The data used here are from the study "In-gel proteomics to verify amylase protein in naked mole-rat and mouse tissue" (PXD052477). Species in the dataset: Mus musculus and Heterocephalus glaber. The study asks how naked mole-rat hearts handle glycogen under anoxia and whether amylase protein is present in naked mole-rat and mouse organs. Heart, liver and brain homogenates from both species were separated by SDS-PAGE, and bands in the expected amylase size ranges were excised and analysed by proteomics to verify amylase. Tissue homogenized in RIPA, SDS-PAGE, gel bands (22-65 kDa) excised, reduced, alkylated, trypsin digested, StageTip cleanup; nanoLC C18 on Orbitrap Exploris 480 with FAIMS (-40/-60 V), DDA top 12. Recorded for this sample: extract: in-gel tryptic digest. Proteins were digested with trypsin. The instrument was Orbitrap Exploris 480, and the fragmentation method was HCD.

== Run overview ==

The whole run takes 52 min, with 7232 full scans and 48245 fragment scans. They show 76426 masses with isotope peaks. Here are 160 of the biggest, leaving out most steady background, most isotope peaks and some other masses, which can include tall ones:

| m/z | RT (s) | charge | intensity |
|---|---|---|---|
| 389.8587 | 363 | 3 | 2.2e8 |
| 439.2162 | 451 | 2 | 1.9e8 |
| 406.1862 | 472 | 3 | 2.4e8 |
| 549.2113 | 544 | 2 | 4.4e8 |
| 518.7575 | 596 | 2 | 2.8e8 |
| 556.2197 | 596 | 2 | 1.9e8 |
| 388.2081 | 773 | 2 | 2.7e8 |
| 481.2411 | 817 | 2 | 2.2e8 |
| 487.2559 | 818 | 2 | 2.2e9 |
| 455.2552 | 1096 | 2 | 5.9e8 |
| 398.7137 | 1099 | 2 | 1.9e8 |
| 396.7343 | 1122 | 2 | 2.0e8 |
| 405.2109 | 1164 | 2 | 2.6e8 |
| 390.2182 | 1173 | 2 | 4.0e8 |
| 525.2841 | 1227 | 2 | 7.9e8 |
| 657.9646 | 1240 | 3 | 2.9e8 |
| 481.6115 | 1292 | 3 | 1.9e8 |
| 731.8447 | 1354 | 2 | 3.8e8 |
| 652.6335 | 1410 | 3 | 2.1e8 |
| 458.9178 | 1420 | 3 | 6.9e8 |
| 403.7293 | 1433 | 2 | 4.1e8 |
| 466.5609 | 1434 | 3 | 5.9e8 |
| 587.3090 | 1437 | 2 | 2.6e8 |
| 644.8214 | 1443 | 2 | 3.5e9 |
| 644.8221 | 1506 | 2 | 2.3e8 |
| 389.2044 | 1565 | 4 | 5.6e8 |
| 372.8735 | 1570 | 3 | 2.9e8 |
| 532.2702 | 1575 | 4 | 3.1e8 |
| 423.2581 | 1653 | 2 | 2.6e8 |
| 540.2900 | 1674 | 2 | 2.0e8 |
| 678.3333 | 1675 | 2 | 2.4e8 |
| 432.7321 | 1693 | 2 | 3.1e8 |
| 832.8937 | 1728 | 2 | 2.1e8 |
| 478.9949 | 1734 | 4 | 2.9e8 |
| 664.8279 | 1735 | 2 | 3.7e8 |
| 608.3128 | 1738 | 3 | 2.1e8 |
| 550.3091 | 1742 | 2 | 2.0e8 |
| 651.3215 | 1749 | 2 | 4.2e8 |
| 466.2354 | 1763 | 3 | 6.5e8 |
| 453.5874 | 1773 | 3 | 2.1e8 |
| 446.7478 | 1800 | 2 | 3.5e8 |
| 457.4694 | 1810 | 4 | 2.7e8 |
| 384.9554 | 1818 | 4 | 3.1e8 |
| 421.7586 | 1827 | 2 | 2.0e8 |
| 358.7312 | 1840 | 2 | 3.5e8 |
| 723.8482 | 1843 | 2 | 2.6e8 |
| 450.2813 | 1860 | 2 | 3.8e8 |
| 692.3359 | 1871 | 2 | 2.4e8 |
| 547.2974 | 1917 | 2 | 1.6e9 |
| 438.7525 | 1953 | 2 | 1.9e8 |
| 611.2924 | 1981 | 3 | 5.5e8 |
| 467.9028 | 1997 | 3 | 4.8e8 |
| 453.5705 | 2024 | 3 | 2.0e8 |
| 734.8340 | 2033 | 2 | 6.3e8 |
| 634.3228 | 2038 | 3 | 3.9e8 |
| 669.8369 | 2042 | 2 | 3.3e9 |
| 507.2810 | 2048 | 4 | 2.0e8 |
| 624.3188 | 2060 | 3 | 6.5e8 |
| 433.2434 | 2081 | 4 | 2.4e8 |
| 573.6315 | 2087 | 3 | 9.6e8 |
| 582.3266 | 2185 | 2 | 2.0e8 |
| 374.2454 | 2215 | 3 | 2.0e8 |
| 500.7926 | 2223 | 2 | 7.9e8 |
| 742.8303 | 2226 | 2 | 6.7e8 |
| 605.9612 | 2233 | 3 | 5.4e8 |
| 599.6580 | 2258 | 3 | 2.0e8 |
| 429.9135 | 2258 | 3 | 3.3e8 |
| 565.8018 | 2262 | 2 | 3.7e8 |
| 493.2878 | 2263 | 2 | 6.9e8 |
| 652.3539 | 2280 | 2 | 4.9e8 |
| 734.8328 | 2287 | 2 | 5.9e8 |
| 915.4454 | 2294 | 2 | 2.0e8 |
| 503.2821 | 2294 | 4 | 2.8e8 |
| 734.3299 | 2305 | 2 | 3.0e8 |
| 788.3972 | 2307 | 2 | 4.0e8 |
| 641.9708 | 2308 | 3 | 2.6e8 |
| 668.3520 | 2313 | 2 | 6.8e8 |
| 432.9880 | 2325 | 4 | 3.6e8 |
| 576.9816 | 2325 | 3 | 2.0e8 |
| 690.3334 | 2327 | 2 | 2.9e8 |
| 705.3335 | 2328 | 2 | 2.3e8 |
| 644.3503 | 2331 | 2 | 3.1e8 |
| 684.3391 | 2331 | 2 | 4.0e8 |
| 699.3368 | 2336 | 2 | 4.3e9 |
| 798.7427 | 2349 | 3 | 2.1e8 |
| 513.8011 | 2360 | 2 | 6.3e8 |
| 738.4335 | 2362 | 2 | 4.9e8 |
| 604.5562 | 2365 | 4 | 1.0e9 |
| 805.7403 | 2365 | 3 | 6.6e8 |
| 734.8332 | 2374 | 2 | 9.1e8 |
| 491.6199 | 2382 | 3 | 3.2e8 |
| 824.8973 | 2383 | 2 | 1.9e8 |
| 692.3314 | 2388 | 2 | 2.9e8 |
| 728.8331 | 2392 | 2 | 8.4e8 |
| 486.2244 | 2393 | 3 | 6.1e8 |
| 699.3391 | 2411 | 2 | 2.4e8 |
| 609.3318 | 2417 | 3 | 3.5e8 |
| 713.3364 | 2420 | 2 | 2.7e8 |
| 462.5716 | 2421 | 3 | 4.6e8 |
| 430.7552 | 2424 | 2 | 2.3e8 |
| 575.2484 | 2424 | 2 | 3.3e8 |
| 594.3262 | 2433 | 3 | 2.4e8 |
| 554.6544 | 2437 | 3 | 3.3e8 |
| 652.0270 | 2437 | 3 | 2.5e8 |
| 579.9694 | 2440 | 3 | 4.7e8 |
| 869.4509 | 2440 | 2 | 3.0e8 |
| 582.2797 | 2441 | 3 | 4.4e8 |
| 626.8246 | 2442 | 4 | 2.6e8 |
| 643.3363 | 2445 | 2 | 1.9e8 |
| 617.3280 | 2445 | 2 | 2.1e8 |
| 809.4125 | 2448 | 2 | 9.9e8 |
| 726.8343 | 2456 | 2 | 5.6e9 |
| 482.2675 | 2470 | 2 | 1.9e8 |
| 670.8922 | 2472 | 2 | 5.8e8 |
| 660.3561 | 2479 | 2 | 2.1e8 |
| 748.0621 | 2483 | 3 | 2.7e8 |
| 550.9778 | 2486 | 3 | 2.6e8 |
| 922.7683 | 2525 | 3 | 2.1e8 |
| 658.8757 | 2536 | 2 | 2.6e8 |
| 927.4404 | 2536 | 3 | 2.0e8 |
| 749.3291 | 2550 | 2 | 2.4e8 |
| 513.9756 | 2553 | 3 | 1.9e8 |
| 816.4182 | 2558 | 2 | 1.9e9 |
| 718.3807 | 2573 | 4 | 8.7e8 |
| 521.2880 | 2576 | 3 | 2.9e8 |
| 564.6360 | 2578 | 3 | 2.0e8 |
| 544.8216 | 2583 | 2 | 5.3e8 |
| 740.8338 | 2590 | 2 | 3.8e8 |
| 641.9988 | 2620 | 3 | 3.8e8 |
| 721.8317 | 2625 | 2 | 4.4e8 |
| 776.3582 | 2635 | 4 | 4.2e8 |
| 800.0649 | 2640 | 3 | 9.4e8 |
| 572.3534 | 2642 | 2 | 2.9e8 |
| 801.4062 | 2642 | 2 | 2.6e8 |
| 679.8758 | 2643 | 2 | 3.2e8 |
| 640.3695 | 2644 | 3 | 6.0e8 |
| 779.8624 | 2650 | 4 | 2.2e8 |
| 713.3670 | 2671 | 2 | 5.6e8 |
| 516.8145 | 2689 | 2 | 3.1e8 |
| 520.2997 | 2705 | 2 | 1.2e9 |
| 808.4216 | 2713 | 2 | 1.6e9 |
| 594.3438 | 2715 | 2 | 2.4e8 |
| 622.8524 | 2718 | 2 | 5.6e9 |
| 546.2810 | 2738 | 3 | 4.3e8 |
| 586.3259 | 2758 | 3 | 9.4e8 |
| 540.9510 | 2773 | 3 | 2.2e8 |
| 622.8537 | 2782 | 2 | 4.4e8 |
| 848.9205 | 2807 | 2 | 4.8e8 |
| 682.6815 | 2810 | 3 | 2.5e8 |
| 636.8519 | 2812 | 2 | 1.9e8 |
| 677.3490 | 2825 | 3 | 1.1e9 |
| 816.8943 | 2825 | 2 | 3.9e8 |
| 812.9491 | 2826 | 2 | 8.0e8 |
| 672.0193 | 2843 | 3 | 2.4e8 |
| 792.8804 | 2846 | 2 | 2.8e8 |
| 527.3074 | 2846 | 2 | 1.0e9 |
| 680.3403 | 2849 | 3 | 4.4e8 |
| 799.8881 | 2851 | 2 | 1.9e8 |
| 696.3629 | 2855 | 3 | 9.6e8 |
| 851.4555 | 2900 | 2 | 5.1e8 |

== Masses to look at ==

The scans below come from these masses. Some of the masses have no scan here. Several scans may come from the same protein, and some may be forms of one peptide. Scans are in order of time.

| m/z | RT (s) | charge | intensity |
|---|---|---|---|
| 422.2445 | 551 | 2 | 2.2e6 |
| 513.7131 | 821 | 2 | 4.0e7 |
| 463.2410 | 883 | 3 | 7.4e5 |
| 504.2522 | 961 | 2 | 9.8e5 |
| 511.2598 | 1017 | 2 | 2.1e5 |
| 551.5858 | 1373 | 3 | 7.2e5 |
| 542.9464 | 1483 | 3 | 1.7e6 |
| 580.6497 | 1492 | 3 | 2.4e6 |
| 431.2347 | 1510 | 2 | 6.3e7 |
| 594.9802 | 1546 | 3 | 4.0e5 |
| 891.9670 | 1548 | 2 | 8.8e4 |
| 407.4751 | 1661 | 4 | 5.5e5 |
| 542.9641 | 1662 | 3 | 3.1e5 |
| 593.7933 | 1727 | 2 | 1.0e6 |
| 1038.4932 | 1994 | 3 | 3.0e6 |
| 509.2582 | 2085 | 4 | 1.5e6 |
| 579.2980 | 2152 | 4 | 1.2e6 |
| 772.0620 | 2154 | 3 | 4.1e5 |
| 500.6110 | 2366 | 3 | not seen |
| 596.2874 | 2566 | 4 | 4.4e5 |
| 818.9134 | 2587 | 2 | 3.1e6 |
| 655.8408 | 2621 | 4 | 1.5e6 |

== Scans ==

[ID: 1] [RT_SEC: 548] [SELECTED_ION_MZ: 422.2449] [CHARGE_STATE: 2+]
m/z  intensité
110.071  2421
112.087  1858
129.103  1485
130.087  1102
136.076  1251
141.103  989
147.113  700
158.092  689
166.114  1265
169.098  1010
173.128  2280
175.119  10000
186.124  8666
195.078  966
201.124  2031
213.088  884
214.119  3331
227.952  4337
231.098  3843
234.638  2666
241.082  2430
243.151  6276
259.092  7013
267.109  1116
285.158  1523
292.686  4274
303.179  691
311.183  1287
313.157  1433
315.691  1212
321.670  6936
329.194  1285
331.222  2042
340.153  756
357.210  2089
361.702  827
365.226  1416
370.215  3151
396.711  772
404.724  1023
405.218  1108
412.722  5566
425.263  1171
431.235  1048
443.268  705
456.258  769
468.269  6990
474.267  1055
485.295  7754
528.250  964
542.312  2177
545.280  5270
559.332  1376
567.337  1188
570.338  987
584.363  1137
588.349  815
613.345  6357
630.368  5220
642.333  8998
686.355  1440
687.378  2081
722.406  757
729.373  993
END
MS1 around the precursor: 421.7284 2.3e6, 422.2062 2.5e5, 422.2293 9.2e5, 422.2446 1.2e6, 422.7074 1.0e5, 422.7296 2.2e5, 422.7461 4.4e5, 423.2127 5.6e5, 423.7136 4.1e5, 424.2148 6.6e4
Proposed peptide: NVAVERR
Confidence: 95%
Protein: RUN domain-containing protein 3A (Rundc3a, A0AAX6PTM4, Heterocephalus glaber)
Annotation:
| m/z | ion |
|---|---|
| 112.087 | R-NH3 immonium |
| 158.092 | y1-NH3 |
| 175.119 | y1 |
| 186.124 | a2 |
| 214.119 | b2 |
| 285.158 | b3 |
| 315.691 | y5²⁺ |
| 331.222 | y2 |
| 365.226 | y6²⁺ |
| 456.258 | int(AVER) |
| 542.312 | y4-NH3 |
| 559.332 | y4 |
| 613.345 | y5-NH3 |
| 630.368 | y5 |

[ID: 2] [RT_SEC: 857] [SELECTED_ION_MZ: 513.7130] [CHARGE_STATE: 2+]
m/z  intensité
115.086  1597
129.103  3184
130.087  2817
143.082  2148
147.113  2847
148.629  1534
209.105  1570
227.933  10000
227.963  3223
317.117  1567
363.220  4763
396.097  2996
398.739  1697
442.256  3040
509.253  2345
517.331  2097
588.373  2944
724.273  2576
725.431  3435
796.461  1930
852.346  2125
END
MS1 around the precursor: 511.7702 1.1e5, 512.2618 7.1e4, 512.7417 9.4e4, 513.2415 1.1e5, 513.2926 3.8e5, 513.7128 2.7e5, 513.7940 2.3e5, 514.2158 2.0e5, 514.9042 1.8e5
Proposed peptide: unassigned

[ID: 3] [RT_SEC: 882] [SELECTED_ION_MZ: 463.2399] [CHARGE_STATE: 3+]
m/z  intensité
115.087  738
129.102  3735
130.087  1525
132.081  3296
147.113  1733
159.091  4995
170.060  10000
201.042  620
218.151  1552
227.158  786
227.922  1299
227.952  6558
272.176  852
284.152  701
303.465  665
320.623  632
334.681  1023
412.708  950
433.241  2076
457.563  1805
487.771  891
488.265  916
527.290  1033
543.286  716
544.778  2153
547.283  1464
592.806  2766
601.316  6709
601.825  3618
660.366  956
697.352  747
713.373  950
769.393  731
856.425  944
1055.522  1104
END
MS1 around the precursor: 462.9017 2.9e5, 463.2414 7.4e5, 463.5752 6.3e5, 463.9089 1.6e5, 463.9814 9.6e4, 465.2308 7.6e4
Proposed peptide: WLRQEQNSQAK
Confidence: 98%
Protein: Hexosaminidase D (GW7_04120, G5BJA5, Heterocephalus glaber)
Annotation:
| m/z | ion |
|---|---|
| 129.102 | y1-H2O |
| 130.087 | y1-NH3 |
| 147.113 | y1 |
| 159.091 | W immonium |
| 218.151 | y2 |
| 272.176 | a2 |
| 284.152 | b4-NH3²⁺ |
| 412.708 | b6-NH3²⁺ |
| 433.241 | y4 |
| 457.563 | precursor-NH3³⁺ |
| 527.290 | int(LRQE) |
| 544.778 | y9²⁺ |
| 547.283 | y5 |
| 592.806 | y10-NH3²⁺ |
| 601.316 | y10²⁺ |
| 713.373 | b5 |

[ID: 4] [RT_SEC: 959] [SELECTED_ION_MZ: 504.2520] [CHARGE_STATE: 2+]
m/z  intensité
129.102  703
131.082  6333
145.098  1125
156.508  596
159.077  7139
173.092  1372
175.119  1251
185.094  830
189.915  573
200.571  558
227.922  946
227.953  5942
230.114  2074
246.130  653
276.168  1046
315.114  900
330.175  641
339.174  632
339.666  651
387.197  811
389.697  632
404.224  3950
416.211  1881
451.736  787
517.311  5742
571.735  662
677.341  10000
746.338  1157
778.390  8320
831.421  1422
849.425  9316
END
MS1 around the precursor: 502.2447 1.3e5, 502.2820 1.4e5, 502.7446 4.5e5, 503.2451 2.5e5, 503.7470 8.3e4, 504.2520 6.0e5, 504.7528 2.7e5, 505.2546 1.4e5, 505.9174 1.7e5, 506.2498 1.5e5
Proposed peptide: SAATC(+57.02)LQTR
Confidence: 99%
Protein: [Pyruvate dehydrogenase [acetyl-transferring]]-phosphatase 1, mitochondrial (Pdp1, Q3UV70, Mus musculus)
Annotation:
| m/z | ion |
|---|---|
| 131.082 | a2 |
| 145.098 | int(AT-CO) |
| 159.077 | b2 |
| 173.092 | int(AT) |
| 175.119 | y1 |
| 230.114 | b3 |
| 276.168 | y2 |
| 339.174 | y5²⁺ |
| 387.197 | y3-NH3 |
| 389.697 | y6²⁺ |
| 404.224 | y3 |
| 416.211 | y7-H2O²⁺ |
| 517.311 | y4 |
| 677.341 | y5 |
| 778.390 | y6 |
| 831.421 | y7-H2O |
| 849.425 | y7 |

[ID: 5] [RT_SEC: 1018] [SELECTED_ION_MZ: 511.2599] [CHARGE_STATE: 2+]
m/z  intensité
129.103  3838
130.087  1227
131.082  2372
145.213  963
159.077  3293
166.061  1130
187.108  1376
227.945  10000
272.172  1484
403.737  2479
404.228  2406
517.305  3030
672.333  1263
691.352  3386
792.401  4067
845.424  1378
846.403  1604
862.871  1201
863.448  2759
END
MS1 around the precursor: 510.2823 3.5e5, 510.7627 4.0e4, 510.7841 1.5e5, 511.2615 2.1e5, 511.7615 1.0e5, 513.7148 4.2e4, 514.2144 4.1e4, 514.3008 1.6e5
Against scan 4, the neutral mass is about 14.02 Da heavier. The peaks in common include scan 4's b2, y3 and y4. Moved by the same mass: scan 4's y5 to 691.352, y6 to 792.401, y7 to 863.448.
Proposed peptide: SAATC(+71.04)LQTR
Confidence: 85%
Other possibilities: something unlisted, 15%
Protein: [Pyruvate dehydrogenase [acetyl-transferring]]-phosphatase 1, mitochondrial (Pdp1, Q3UV70, Mus musculus)
Annotation:
| m/z | ion |
|---|---|
| 131.082 | a2 |
| 159.077 | b2 |
| 404.228 | y3 |
| 517.305 | y4 |
| 691.352 | y5 |
| 792.401 | y6 |
| 845.424 | y7-H2O |
| 846.403 | y7-NH3 |
| 863.448 | y7 |

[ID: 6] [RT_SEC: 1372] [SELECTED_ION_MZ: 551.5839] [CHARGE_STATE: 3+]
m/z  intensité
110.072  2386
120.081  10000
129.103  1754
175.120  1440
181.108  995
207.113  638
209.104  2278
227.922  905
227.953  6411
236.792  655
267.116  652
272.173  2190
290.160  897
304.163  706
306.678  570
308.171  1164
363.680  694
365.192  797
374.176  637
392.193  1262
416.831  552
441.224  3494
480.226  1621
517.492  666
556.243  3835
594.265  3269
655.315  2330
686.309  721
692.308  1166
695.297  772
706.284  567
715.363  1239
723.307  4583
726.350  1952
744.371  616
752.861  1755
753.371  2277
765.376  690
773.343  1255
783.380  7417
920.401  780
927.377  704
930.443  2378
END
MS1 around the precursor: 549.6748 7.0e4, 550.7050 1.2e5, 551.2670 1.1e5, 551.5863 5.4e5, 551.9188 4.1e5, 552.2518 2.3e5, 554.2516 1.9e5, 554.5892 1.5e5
Proposed peptide: HAVGN(+0.98)NEFGAVDHER
Confidence: 90%
Other possibilities: HAVGNN(+0.98)EFGAVDHER, 10%
The peaks do not settle the modification site.
Protein: [Pyruvate dehydrogenase [acetyl-transferring]]-phosphatase 1, mitochondrial (Pdp1, Q3UV70, Mus musculus)
Annotation for the leading candidate:
| m/z | ion |
|---|---|
| 110.072 | H immonium |
| 120.081 | F immonium |
| 175.120 | y1 |
| 181.108 | a2 |
| 209.104 | b2 |
| 290.160 | b3-H2O |
| 304.163 | y2 |
| 308.171 | b3 |
| 363.680 | y6²⁺ |
| 365.192 | b4 |
| 392.193 | y7²⁺ |
| 441.224 | y3 |
| 480.226 | b5 |
| 556.243 | y4 |
| 594.265 | b6 |
| 655.315 | y5 |
| 706.284 | b7-NH3 |
| 723.307 | b7 |
| 726.350 | y6 |
| 765.376 | y7-H2O |
| 783.380 | y7 |
| 927.377 | b9 |
| 930.443 | y8 |

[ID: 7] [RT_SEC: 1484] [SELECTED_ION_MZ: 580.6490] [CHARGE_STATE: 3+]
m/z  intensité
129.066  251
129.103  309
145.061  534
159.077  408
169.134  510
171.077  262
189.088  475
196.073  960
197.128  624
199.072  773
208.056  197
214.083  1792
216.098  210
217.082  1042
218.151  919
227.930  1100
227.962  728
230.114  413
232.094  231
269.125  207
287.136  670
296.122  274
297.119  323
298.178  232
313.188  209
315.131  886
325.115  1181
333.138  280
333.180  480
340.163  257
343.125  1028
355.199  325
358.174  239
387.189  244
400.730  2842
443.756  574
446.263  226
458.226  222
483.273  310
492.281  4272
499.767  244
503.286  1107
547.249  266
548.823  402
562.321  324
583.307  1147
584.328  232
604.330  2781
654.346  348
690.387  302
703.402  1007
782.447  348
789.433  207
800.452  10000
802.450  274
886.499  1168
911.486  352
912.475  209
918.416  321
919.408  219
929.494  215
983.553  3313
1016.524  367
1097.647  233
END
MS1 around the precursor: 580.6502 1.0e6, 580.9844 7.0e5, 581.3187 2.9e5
Proposed peptide: GATGASQALPPVQHHLR
Confidence: 99%
Protein: Hexosaminidase D (GW7_04120, G5BJA5, Heterocephalus glaber)
Annotation:
| m/z | ion |
|---|---|
| 129.066 | b2 |
| 216.098 | int(GAS) |
| 230.114 | b3 |
| 269.125 | b4-H2O |
| 287.136 | b4 |
| 313.188 | int(QAL) |
| 340.163 | b5-H2O |
| 358.174 | b5 |
| 443.756 | y7²⁺ |
| 492.281 | y8²⁺ |
| 548.823 | y9²⁺ |
| 562.321 | y4 |
| 690.387 | y5 |
| 886.499 | y7 |
| 983.553 | y8 |

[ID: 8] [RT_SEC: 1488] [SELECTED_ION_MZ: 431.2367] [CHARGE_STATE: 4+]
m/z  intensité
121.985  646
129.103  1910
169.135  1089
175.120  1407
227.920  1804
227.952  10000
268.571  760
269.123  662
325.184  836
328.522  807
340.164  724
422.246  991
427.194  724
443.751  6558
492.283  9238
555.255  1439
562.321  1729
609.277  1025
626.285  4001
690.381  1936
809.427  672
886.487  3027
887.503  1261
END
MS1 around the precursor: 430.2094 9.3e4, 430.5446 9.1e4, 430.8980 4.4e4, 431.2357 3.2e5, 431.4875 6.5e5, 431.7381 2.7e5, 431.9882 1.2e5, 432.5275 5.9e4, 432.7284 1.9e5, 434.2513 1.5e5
Compared with scan 7, this peptide measures about 18.01 Da lighter. Shared peaks include scan 7's y4, y5, y7, y7²⁺ and y8²⁺. Shifted by that mass: that scan's b4 to 269.123, b5 to 340.164.
Proposed peptide: GAT(-18.01)GASQALPPVQHHLR
Confidence: 65%
Other possibilities: GATGAS(-18.01)QALPPVQHHLR, 20%; something unlisted, 15%
The peaks do not settle the modification site.
Protein: Hexosaminidase D (GW7_04120, G5BJA5, Heterocephalus glaber)
Annotation for the leading candidate:
| m/z | ion |
|---|---|
| 175.120 | y1 |
| 269.123 | b4 |
| 328.522 | y8³⁺ |
| 340.164 | b5 |
| 427.194 | b6 |
| 443.751 | y7²⁺ |
| 492.283 | y8²⁺ |
| 555.255 | b7 |
| 562.321 | y4 |
| 626.285 | b8 |
| 690.381 | y5 |
| 886.487 | y7 |

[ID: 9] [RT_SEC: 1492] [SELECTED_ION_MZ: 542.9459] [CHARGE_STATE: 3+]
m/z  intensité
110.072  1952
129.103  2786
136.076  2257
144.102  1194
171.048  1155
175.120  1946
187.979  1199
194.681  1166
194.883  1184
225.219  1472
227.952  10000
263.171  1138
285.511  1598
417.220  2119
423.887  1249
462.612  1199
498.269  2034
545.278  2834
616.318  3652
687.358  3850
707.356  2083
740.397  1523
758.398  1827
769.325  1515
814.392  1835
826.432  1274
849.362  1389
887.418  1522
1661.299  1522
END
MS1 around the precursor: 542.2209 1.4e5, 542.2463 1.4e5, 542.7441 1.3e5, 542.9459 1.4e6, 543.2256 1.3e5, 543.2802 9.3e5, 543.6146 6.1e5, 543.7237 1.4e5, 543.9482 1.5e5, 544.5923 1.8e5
Proposed peptide: LQQQLEEAAAQNQR
Confidence: 99%
Protein: RUN domain-containing protein 3A (Rundc3a, A0AAX6PTM4, Heterocephalus glaber)
Annotation:
| m/z | ion |
|---|---|
| 175.120 | y1 |
| 417.220 | y3 |
| 498.269 | b4 |
| 545.278 | y4 |
| 616.318 | y5 |
| 687.358 | y6 |
| 740.397 | b6 |
| 758.398 | y7 |
| 887.418 | y8 |

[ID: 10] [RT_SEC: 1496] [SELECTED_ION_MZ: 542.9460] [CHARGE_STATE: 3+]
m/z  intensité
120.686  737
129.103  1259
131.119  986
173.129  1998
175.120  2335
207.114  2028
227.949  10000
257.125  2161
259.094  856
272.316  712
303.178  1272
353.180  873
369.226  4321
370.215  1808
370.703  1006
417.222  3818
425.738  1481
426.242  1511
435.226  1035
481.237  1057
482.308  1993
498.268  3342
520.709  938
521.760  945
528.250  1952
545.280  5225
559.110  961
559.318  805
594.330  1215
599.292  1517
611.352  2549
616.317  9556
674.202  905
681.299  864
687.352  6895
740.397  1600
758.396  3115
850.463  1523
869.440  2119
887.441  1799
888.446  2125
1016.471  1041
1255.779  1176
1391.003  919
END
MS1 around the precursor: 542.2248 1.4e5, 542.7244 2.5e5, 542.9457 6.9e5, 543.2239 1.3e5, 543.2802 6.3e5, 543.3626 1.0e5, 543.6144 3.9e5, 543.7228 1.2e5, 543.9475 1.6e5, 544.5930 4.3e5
The same precursor as scan 9 and at about the same time. The peaks in common include scan 9's b4, b6, y1, y3, y4, y5, y6 and y7.
Proposed peptide: LQQQLEEAAAQNQR
Confidence: 99%
Protein: RUN domain-containing protein 3A (Rundc3a, A0AAX6PTM4, Heterocephalus glaber)
Annotation:
| m/z | ion |
|---|---|
| 175.120 | y1 |
| 257.125 | int(QQ) |
| 259.094 | int(EE) |
| 303.178 | y2 |
| 353.180 | b3-NH3 |
| 370.215 | b3 |
| 417.222 | y3 |
| 481.237 | b4-NH3 |
| 498.268 | b4 |
| 528.250 | y4-NH3 |
| 545.280 | y4 |
| 594.330 | b5-NH3 |
| 599.292 | y5-NH3 |
| 611.352 | b5 |
| 616.317 | y5 |
| 687.352 | y6 |
| 740.397 | b6 |
| 758.396 | y7 |
| 869.440 | b7 |
| 887.441 | y8 |
| 1016.471 | y9 |

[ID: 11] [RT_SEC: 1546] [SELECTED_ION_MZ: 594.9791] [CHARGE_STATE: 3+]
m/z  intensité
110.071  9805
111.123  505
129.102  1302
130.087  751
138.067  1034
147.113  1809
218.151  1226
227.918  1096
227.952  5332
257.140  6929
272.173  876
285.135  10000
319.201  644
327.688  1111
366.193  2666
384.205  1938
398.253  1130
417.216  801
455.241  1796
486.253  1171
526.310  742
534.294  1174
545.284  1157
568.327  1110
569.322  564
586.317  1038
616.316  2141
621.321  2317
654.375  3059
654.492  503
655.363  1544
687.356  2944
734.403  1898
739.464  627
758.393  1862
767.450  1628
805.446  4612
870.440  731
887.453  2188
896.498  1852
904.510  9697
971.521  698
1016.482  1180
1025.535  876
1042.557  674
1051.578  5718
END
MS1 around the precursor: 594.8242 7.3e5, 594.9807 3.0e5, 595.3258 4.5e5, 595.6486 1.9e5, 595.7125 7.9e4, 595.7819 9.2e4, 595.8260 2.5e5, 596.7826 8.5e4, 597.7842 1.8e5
Compared with scan 10, the neutral mass is about 156.10 Da heavier. Shared peaks include scan 10's y3, y4, y5, y6, y7 and y9. Moved by the same mass: scan 10's b3 to 526.310 (b4 here), b4 to 654.375 (b5 here), b5 to 767.450 (b6 here), b6 to 896.498 (b7 here), b7 to 1025.535 (b8 here).
Proposed peptide: RLQQQLEEAAAQNQR
Confidence: 99%
Protein: RUN domain-containing protein 3A (Rundc3a, A0AAX6PTM4, Heterocephalus glaber)
Annotation:
| m/z | ion |
|---|---|
| 327.688 | b5²⁺ |
| 398.253 | b3 |
| 417.216 | y3 |
| 526.310 | b4 |
| 545.284 | y4 |
| 616.316 | y5 |
| 654.375 | b5 |
| 687.356 | y6 |
| 739.464 | a6 |
| 758.393 | y7 |
| 767.450 | b6 |
| 896.498 | b7 |
| 1016.482 | y9 |
| 1025.535 | b8 |
Looks chimeric with: HFVALSTNTAK [z=2] - y1 147.113, y2 218.151, b2 285.135, y3 319.201, b3 384.205, b4 455.241, y5 534.294, b5 568.327, y6 621.321, b6 655.363, y7 734.403, y8 805.446, y9 904.510, y10 1051.578

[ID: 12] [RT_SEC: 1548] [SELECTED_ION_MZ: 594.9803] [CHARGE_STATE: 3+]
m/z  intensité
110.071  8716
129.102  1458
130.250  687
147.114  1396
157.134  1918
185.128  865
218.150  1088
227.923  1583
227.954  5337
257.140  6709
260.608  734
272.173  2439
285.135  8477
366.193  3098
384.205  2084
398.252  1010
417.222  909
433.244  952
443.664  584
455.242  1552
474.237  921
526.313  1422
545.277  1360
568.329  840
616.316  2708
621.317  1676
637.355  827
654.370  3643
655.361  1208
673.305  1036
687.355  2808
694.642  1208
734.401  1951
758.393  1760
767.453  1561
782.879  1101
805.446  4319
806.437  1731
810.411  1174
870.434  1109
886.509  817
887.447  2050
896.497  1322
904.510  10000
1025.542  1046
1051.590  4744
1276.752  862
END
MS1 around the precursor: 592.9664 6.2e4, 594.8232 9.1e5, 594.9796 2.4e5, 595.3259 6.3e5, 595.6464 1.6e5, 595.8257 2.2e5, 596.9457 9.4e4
The same precursor as scan 11 and at about the same time. The peaks in common include scan 11's b6, b7, b8, y3, y4, y5, y6 and y7.
Proposed peptide: RLQQQLEEAAAQNQR
Confidence: 99%
Protein: RUN domain-containing protein 3A (Rundc3a, A0AAX6PTM4, Heterocephalus glaber)
Annotation:
| m/z | ion |
|---|---|
| 398.252 | b3 |
| 417.222 | y3 |
| 526.313 | b4 |
| 545.277 | y4 |
| 616.316 | y5 |
| 654.370 | b5 |
| 687.355 | y6 |
| 758.393 | y7 |
| 767.453 | b6 |
| 896.497 | b7 |
| 1025.542 | b8 |
Looks chimeric with: HFVALSTNTAK [z=2] - y1 147.114, y2 218.150, b2 285.135, b3 384.205, y4 433.244, b4 455.242, b5 568.329, b6 655.361, y7 734.401, y8 805.446, y9 904.510

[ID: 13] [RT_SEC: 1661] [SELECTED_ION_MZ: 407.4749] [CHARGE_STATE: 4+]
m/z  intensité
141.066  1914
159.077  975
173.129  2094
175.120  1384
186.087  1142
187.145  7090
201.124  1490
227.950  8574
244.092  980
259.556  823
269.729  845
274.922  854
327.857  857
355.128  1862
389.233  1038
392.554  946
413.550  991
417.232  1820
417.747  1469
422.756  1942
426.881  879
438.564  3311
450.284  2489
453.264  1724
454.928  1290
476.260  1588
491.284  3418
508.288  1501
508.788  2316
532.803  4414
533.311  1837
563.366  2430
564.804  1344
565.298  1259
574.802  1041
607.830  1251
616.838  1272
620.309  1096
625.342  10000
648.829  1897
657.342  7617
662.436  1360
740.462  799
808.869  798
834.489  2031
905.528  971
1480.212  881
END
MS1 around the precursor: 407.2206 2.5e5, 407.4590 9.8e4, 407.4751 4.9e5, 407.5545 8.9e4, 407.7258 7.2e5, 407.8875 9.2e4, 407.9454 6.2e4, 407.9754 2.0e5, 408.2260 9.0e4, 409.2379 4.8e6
Proposed peptide: VTLGQM(+15.99)HGLLTERR
Confidence: 99%
Protein: [Pyruvate dehydrogenase [acetyl-transferring]]-phosphatase 1, mitochondrial (Pdp1, Q3UV70, Mus musculus)
Annotation:
| m/z | ion |
|---|---|
| 173.129 | a2 |
| 175.120 | y1 |
| 201.124 | b2 |
| 327.857 | y8³⁺ |
| 422.756 | y7²⁺ |
| 438.564 | y11³⁺ |
| 476.260 | y12³⁺ |
| 491.284 | y8²⁺ |
| 532.803 | y9-CH4SO²⁺ |
| 564.804 | y9²⁺ |
| 620.309 | y10-NH3²⁺ |
| 625.342 | y11-CH4SO²⁺ |
| 648.829 | b12²⁺ |
| 657.342 | y11²⁺ |

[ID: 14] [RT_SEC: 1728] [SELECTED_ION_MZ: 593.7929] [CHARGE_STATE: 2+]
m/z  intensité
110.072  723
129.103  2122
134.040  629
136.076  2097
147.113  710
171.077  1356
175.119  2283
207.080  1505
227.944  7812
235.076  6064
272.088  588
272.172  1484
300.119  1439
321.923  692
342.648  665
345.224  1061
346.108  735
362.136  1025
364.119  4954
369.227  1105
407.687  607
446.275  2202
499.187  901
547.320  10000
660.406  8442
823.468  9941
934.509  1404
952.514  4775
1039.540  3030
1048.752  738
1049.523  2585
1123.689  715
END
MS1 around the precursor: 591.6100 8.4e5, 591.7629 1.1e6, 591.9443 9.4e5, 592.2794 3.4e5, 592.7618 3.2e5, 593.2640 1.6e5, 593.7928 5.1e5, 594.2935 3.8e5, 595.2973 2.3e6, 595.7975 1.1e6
Proposed peptide: M(+15.99)SEYITTAVR
Confidence: 99%
Protein: RUN domain-containing protein 3A (Rundc3a, A0AAX6PTM4, Heterocephalus glaber)
Annotation:
| m/z | ion |
|---|---|
| 136.076 | Y immonium |
| 171.077 | b2-CH4SO |
| 175.119 | y1 |
| 207.080 | a2 |
| 235.076 | b2 |
| 300.119 | b3-CH4SO |
| 345.224 | y3 |
| 346.108 | b3-H2O |
| 364.119 | b3 |
| 446.275 | y4 |
| 547.320 | y5 |
| 660.406 | y6 |
| 823.468 | y7 |
| 934.509 | y8-H2O |
| 952.514 | y8 |
| 1039.540 | y9 |

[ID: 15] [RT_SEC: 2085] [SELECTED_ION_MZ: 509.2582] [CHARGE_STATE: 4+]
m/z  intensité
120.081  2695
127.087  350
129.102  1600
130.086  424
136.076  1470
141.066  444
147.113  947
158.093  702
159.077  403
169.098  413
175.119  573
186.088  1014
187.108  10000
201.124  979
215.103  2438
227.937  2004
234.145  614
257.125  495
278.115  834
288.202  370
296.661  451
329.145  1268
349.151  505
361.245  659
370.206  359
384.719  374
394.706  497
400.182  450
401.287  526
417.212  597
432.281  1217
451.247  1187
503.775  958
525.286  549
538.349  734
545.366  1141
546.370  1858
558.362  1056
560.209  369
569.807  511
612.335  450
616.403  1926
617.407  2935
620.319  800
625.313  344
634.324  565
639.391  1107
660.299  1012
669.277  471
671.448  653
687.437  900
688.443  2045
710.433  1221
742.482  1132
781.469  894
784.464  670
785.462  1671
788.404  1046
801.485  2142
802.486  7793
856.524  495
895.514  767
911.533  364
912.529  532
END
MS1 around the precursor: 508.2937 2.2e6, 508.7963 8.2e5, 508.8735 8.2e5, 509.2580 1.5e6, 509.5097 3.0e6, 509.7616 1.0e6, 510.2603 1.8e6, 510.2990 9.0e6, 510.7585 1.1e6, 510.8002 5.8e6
Proposed peptide: AKM(+15.99)SSVFEDQNAATHLIR
Confidence: 99%
Protein: [Pyruvate dehydrogenase [acetyl-transferring]]-phosphatase 1, mitochondrial (Pdp1, Q3UV70, Mus musculus)
Annotation:
| m/z | ion |
|---|---|
| 120.081 | F immonium |
| 158.093 | y1-NH3 |
| 175.119 | y1 |
| 288.202 | y2 |
| 370.206 | b4-CH4SO |
| 401.287 | y3 |
| 503.775 | y9-NH3²⁺ |
| 538.349 | y4 |
| 569.807 | y10²⁺ |
| 620.319 | b6 |
| 625.313 | y11-H2O²⁺ |
| 634.324 | y11²⁺ |
| 639.391 | y5 |
| 710.433 | y6 |
| 781.469 | y7 |
| 895.514 | y8 |

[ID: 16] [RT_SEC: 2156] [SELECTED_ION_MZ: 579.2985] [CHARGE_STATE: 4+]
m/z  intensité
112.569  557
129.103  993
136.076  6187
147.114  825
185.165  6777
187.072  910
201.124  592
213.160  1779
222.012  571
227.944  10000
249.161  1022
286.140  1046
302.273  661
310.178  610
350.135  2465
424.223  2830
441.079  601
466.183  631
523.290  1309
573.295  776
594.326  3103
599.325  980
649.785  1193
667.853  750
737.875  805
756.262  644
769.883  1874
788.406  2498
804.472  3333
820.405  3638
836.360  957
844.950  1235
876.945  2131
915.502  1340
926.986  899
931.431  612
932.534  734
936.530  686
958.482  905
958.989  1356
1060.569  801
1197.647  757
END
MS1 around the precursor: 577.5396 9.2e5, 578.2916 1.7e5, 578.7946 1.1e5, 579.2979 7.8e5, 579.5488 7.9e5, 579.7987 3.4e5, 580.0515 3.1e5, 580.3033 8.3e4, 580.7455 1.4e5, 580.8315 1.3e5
Proposed peptide: IVGEYLTGM(+15.99)HHQQPIAVGGYK
Confidence: 99%
Protein: [Pyruvate dehydrogenase [acetyl-transferring]]-phosphatase 1, mitochondrial (Pdp1, Q3UV70, Mus musculus)
Annotation:
| m/z | ion |
|---|---|
| 129.103 | y1-H2O |
| 136.076 | Y immonium |
| 147.114 | y1 |
| 185.165 | a2 |
| 187.072 | int(GE) |
| 213.160 | b2 |
| 286.140 | int(VGE) |
| 310.178 | y2 |
| 350.135 | int(GEY) |
| 424.223 | y4 |
| 523.290 | y5 |
| 594.326 | y6 |
| 599.325 | y11²⁺ |
| 667.853 | y12²⁺ |
| 769.883 | y14²⁺ |
| 788.406 | y15-CH4SO²⁺ |
| 804.472 | y8 |
| 820.405 | y15²⁺ |
| 844.950 | y16-CH4SO²⁺ |
| 876.945 | y16²⁺ |
| 915.502 | y9-NH3 |
| 932.534 | y9 |
| 958.482 | y17²⁺ |
| 958.989 | y17²⁺ isotope |
| 1060.569 | y10 |
| 1197.647 | y11 |

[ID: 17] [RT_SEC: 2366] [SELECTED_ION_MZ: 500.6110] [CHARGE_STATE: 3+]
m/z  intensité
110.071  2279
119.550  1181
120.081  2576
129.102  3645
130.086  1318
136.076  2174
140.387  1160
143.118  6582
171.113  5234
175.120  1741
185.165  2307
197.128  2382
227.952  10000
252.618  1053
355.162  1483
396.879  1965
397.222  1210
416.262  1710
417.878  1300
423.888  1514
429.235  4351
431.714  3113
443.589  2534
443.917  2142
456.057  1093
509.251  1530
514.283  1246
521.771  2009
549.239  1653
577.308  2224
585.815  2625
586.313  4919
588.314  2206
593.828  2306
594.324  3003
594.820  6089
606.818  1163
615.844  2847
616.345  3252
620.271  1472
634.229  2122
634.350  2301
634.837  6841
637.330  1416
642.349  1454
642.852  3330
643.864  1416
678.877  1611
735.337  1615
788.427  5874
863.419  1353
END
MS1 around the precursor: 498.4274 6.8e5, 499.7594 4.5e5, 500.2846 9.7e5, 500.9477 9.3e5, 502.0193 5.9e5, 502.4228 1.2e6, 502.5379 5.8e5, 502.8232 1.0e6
Proposed peptide: no reliable match

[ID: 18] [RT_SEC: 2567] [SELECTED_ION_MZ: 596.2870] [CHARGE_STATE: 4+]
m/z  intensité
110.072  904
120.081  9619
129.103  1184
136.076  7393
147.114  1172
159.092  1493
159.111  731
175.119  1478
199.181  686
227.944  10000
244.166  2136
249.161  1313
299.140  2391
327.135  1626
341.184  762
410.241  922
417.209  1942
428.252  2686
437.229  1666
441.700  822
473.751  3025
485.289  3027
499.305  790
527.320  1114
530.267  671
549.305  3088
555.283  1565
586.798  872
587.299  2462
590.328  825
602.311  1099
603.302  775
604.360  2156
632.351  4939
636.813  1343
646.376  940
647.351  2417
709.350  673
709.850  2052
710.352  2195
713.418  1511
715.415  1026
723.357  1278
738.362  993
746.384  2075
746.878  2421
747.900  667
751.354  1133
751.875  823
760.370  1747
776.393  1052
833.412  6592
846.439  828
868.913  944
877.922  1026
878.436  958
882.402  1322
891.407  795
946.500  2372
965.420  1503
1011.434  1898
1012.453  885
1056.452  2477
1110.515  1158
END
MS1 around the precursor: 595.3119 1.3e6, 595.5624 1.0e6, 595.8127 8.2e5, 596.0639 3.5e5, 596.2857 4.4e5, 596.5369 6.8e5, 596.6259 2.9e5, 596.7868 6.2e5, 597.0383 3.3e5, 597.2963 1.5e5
Proposed peptide: WLHIGC(+57.02)DEVYYLGEGEASKR
Confidence: 99%
Protein: Hexosaminidase D (GW7_04120, G5BJA5, Heterocephalus glaber)
Annotation:
| m/z | ion |
|---|---|
| 110.072 | H immonium |
| 136.076 | Y immonium |
| 159.092 | W immonium |
| 175.119 | y1 |
| 417.209 | y8²⁺ |
| 437.229 | b3 |
| 441.700 | b7²⁺ |
| 473.751 | y9²⁺ |
| 555.283 | y10²⁺ |
| 590.328 | y5 |
| 636.813 | y11²⁺ |
| 647.351 | y6 |
| 776.393 | y7 |
| 833.412 | y8 |
| 882.402 | b7 |
| 946.500 | y9 |
| 1011.434 | b8 |
| 1110.515 | b9 |

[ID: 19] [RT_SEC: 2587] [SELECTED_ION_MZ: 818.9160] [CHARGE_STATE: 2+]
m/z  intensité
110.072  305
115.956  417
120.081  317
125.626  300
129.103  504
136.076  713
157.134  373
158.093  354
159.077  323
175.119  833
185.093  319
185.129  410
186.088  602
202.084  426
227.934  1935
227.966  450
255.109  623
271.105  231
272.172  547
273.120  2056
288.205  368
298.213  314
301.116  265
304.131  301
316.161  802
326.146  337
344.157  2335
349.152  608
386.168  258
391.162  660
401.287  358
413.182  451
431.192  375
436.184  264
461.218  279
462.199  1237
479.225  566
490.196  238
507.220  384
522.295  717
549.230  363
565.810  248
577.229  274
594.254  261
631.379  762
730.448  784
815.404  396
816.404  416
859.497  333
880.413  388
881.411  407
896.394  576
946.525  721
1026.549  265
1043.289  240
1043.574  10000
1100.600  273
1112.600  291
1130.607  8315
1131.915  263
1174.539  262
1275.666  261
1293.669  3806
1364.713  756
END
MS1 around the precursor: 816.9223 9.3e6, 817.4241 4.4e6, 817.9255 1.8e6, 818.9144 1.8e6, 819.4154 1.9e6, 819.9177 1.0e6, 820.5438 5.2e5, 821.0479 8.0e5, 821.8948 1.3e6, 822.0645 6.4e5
Proposed peptide: ASNAYSPSEVTEILR
Confidence: 99%
Protein: Hexosaminidase D (GW7_04120, G5BJA5, Heterocephalus glaber)
Annotation:
| m/z | ion |
|---|---|
| 136.076 | Y immonium |
| 158.093 | y1-NH3 |
| 159.077 | b2 |
| 175.119 | y1 |
| 185.093 | int(SP) |
| 186.088 | int(NA) |
| 202.084 | int(SN) |
| 255.109 | b3-H2O |
| 273.120 | b3 |
| 288.205 | y2 |
| 316.161 | a4 |
| 326.146 | b4-H2O |
| 344.157 | b4 |
| 349.152 | int(NAY) |
| 401.287 | y3 |
| 436.184 | int(SNAY) |
| 479.225 | a5 |
| 490.196 | b5-NH3 |
| 507.220 | b5 |
| 522.295 | y9²⁺ |
| 565.810 | y10²⁺ |
| 577.229 | b6-NH3 |
| 594.254 | b6 |
| 631.379 | y5 |
| 730.448 | y6 |
| 859.497 | y7 |
| 946.525 | y8 |
| 1026.549 | y9-NH3 |
| 1043.574 | y9 |
| 1112.600 | y10-H2O |
| 1130.607 | y10 |
| 1275.666 | y11-H2O |
| 1293.669 | y11 |
| 1364.713 | y12 |

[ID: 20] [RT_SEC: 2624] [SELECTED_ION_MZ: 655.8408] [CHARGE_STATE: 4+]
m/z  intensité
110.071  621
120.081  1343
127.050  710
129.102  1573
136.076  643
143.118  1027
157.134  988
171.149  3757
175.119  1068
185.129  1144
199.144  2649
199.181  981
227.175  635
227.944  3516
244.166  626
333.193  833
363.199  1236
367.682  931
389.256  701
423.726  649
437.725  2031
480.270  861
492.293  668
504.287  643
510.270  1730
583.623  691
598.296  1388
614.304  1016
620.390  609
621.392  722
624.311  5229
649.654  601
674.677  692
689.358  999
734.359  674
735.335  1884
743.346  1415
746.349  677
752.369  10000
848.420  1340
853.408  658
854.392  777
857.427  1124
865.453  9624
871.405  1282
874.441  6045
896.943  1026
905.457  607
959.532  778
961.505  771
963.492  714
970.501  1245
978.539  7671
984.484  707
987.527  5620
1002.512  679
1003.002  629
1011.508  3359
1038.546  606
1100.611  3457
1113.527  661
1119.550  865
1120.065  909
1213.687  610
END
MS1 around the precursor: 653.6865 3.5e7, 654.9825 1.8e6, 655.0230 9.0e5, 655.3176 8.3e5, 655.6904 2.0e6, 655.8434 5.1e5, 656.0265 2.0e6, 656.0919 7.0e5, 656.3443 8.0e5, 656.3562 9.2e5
Proposed peptide: VVLATDPDADRLAVAELQESGHWK
Confidence: 90%
Protein: Glucose 1,6-bisphosphate synthase isoform X1 (Pgm2l1, A0AAX6RQI6, Heterocephalus glaber)
Annotation:
| m/z | ion |
|---|---|
| 110.071 | H immonium |
| 129.102 | y1-H2O |
| 171.149 | a2 |
| 199.144 | b2 |
| 333.193 | y2 |
| 614.304 | y5 |
| 674.677 | y18³⁺ |
| 743.346 | y6 |
| 853.408 | y7-H2O |
| 854.392 | y7-NH3 |
| 871.405 | y7 |
| 896.943 | y16-NH3²⁺ |
| 905.457 | y16²⁺ |
| 984.484 | y8 |
| 1002.512 | y18-H2O²⁺ |
| 1003.002 | y18-NH3²⁺ |
| 1011.508 | y18²⁺ |
| 1038.546 | b20-H2O²⁺ |
| 1113.527 | y9 |
| 1119.550 | y20²⁺ |

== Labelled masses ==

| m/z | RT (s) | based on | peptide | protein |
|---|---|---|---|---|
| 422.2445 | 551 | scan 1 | NVAVERR | Rundc3a |
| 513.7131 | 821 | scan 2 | no label | - |
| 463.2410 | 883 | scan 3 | WLRQEQNSQAK | Hexosaminidase D (G5BJA5) |
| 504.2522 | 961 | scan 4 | SAATC(+57.02)LQTR | Pdp1 |
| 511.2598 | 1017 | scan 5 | SAATC(+71.04)LQTR | Pdp1 |
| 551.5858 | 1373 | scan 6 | HAVGN(+0.98)NEFGAVDHER (site uncertain) | Pdp1 |
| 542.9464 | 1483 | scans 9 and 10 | LQQQLEEAAAQNQR | Rundc3a |
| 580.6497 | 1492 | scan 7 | GATGASQALPPVQHHLR | Hexosaminidase D (G5BJA5) |
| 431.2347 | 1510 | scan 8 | GAT(-18.01)GASQALPPVQHHLR (site uncertain) | Hexosaminidase D (G5BJA5) |
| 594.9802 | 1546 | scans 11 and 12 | RLQQQLEEAAAQNQR | Rundc3a |
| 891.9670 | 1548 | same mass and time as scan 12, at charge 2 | RLQQQLEEAAAQNQR | Rundc3a |
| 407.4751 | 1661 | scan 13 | VTLGQM(+15.99)HGLLTERR | Pdp1 |
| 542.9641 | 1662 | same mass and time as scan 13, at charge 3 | VTLGQM(+15.99)HGLLTERR | Pdp1 |
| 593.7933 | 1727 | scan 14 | M(+15.99)SEYITTAVR | Rundc3a |
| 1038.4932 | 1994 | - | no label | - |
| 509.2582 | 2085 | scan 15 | AKM(+15.99)SSVFEDQNAATHLIR | Pdp1 |
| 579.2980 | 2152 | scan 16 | IVGEYLTGM(+15.99)HHQQPIAVGGYK | Pdp1 |
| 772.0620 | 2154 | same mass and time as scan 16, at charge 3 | IVGEYLTGM(+15.99)HHQQPIAVGGYK | Pdp1 |
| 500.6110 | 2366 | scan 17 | no label | - |
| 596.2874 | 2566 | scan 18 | WLHIGC(+57.02)DEVYYLGEGEASKR | Hexosaminidase D (G5BJA5) |
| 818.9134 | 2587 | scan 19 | ASNAYSPSEVTEILR | Hexosaminidase D (G5BJA5) |
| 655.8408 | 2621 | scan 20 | VVLATDPDADRLAVAELQESGHWK | Pgm2l1 |

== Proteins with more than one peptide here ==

- Scans 1, 9, 10, 11, 12 and 14: 4 peptides of RUN domain-containing protein 3A (Rundc3a, A0AAX6PTM4, Heterocephalus glaber). These scans cover residues 23-29, 138-147 and 326-340 of its 545 residues.
- Scans 3, 7, 8, 18 and 19: 4 peptides of Hexosaminidase D (GW7_04120, G5BJA5, Heterocephalus glaber). These scans cover residues 192-206, 274-304 and 389-405 of its 620 residues.
- Scans 4, 5, 6, 13, 15 and 16: 5 peptides of [Pyruvate dehydrogenase [acetyl-transferring]]-phosphatase 1, mitochondrial (Pdp1, Q3UV70, Mus musculus). These scans cover residues 128-136 and 432-499 of its 538 residues.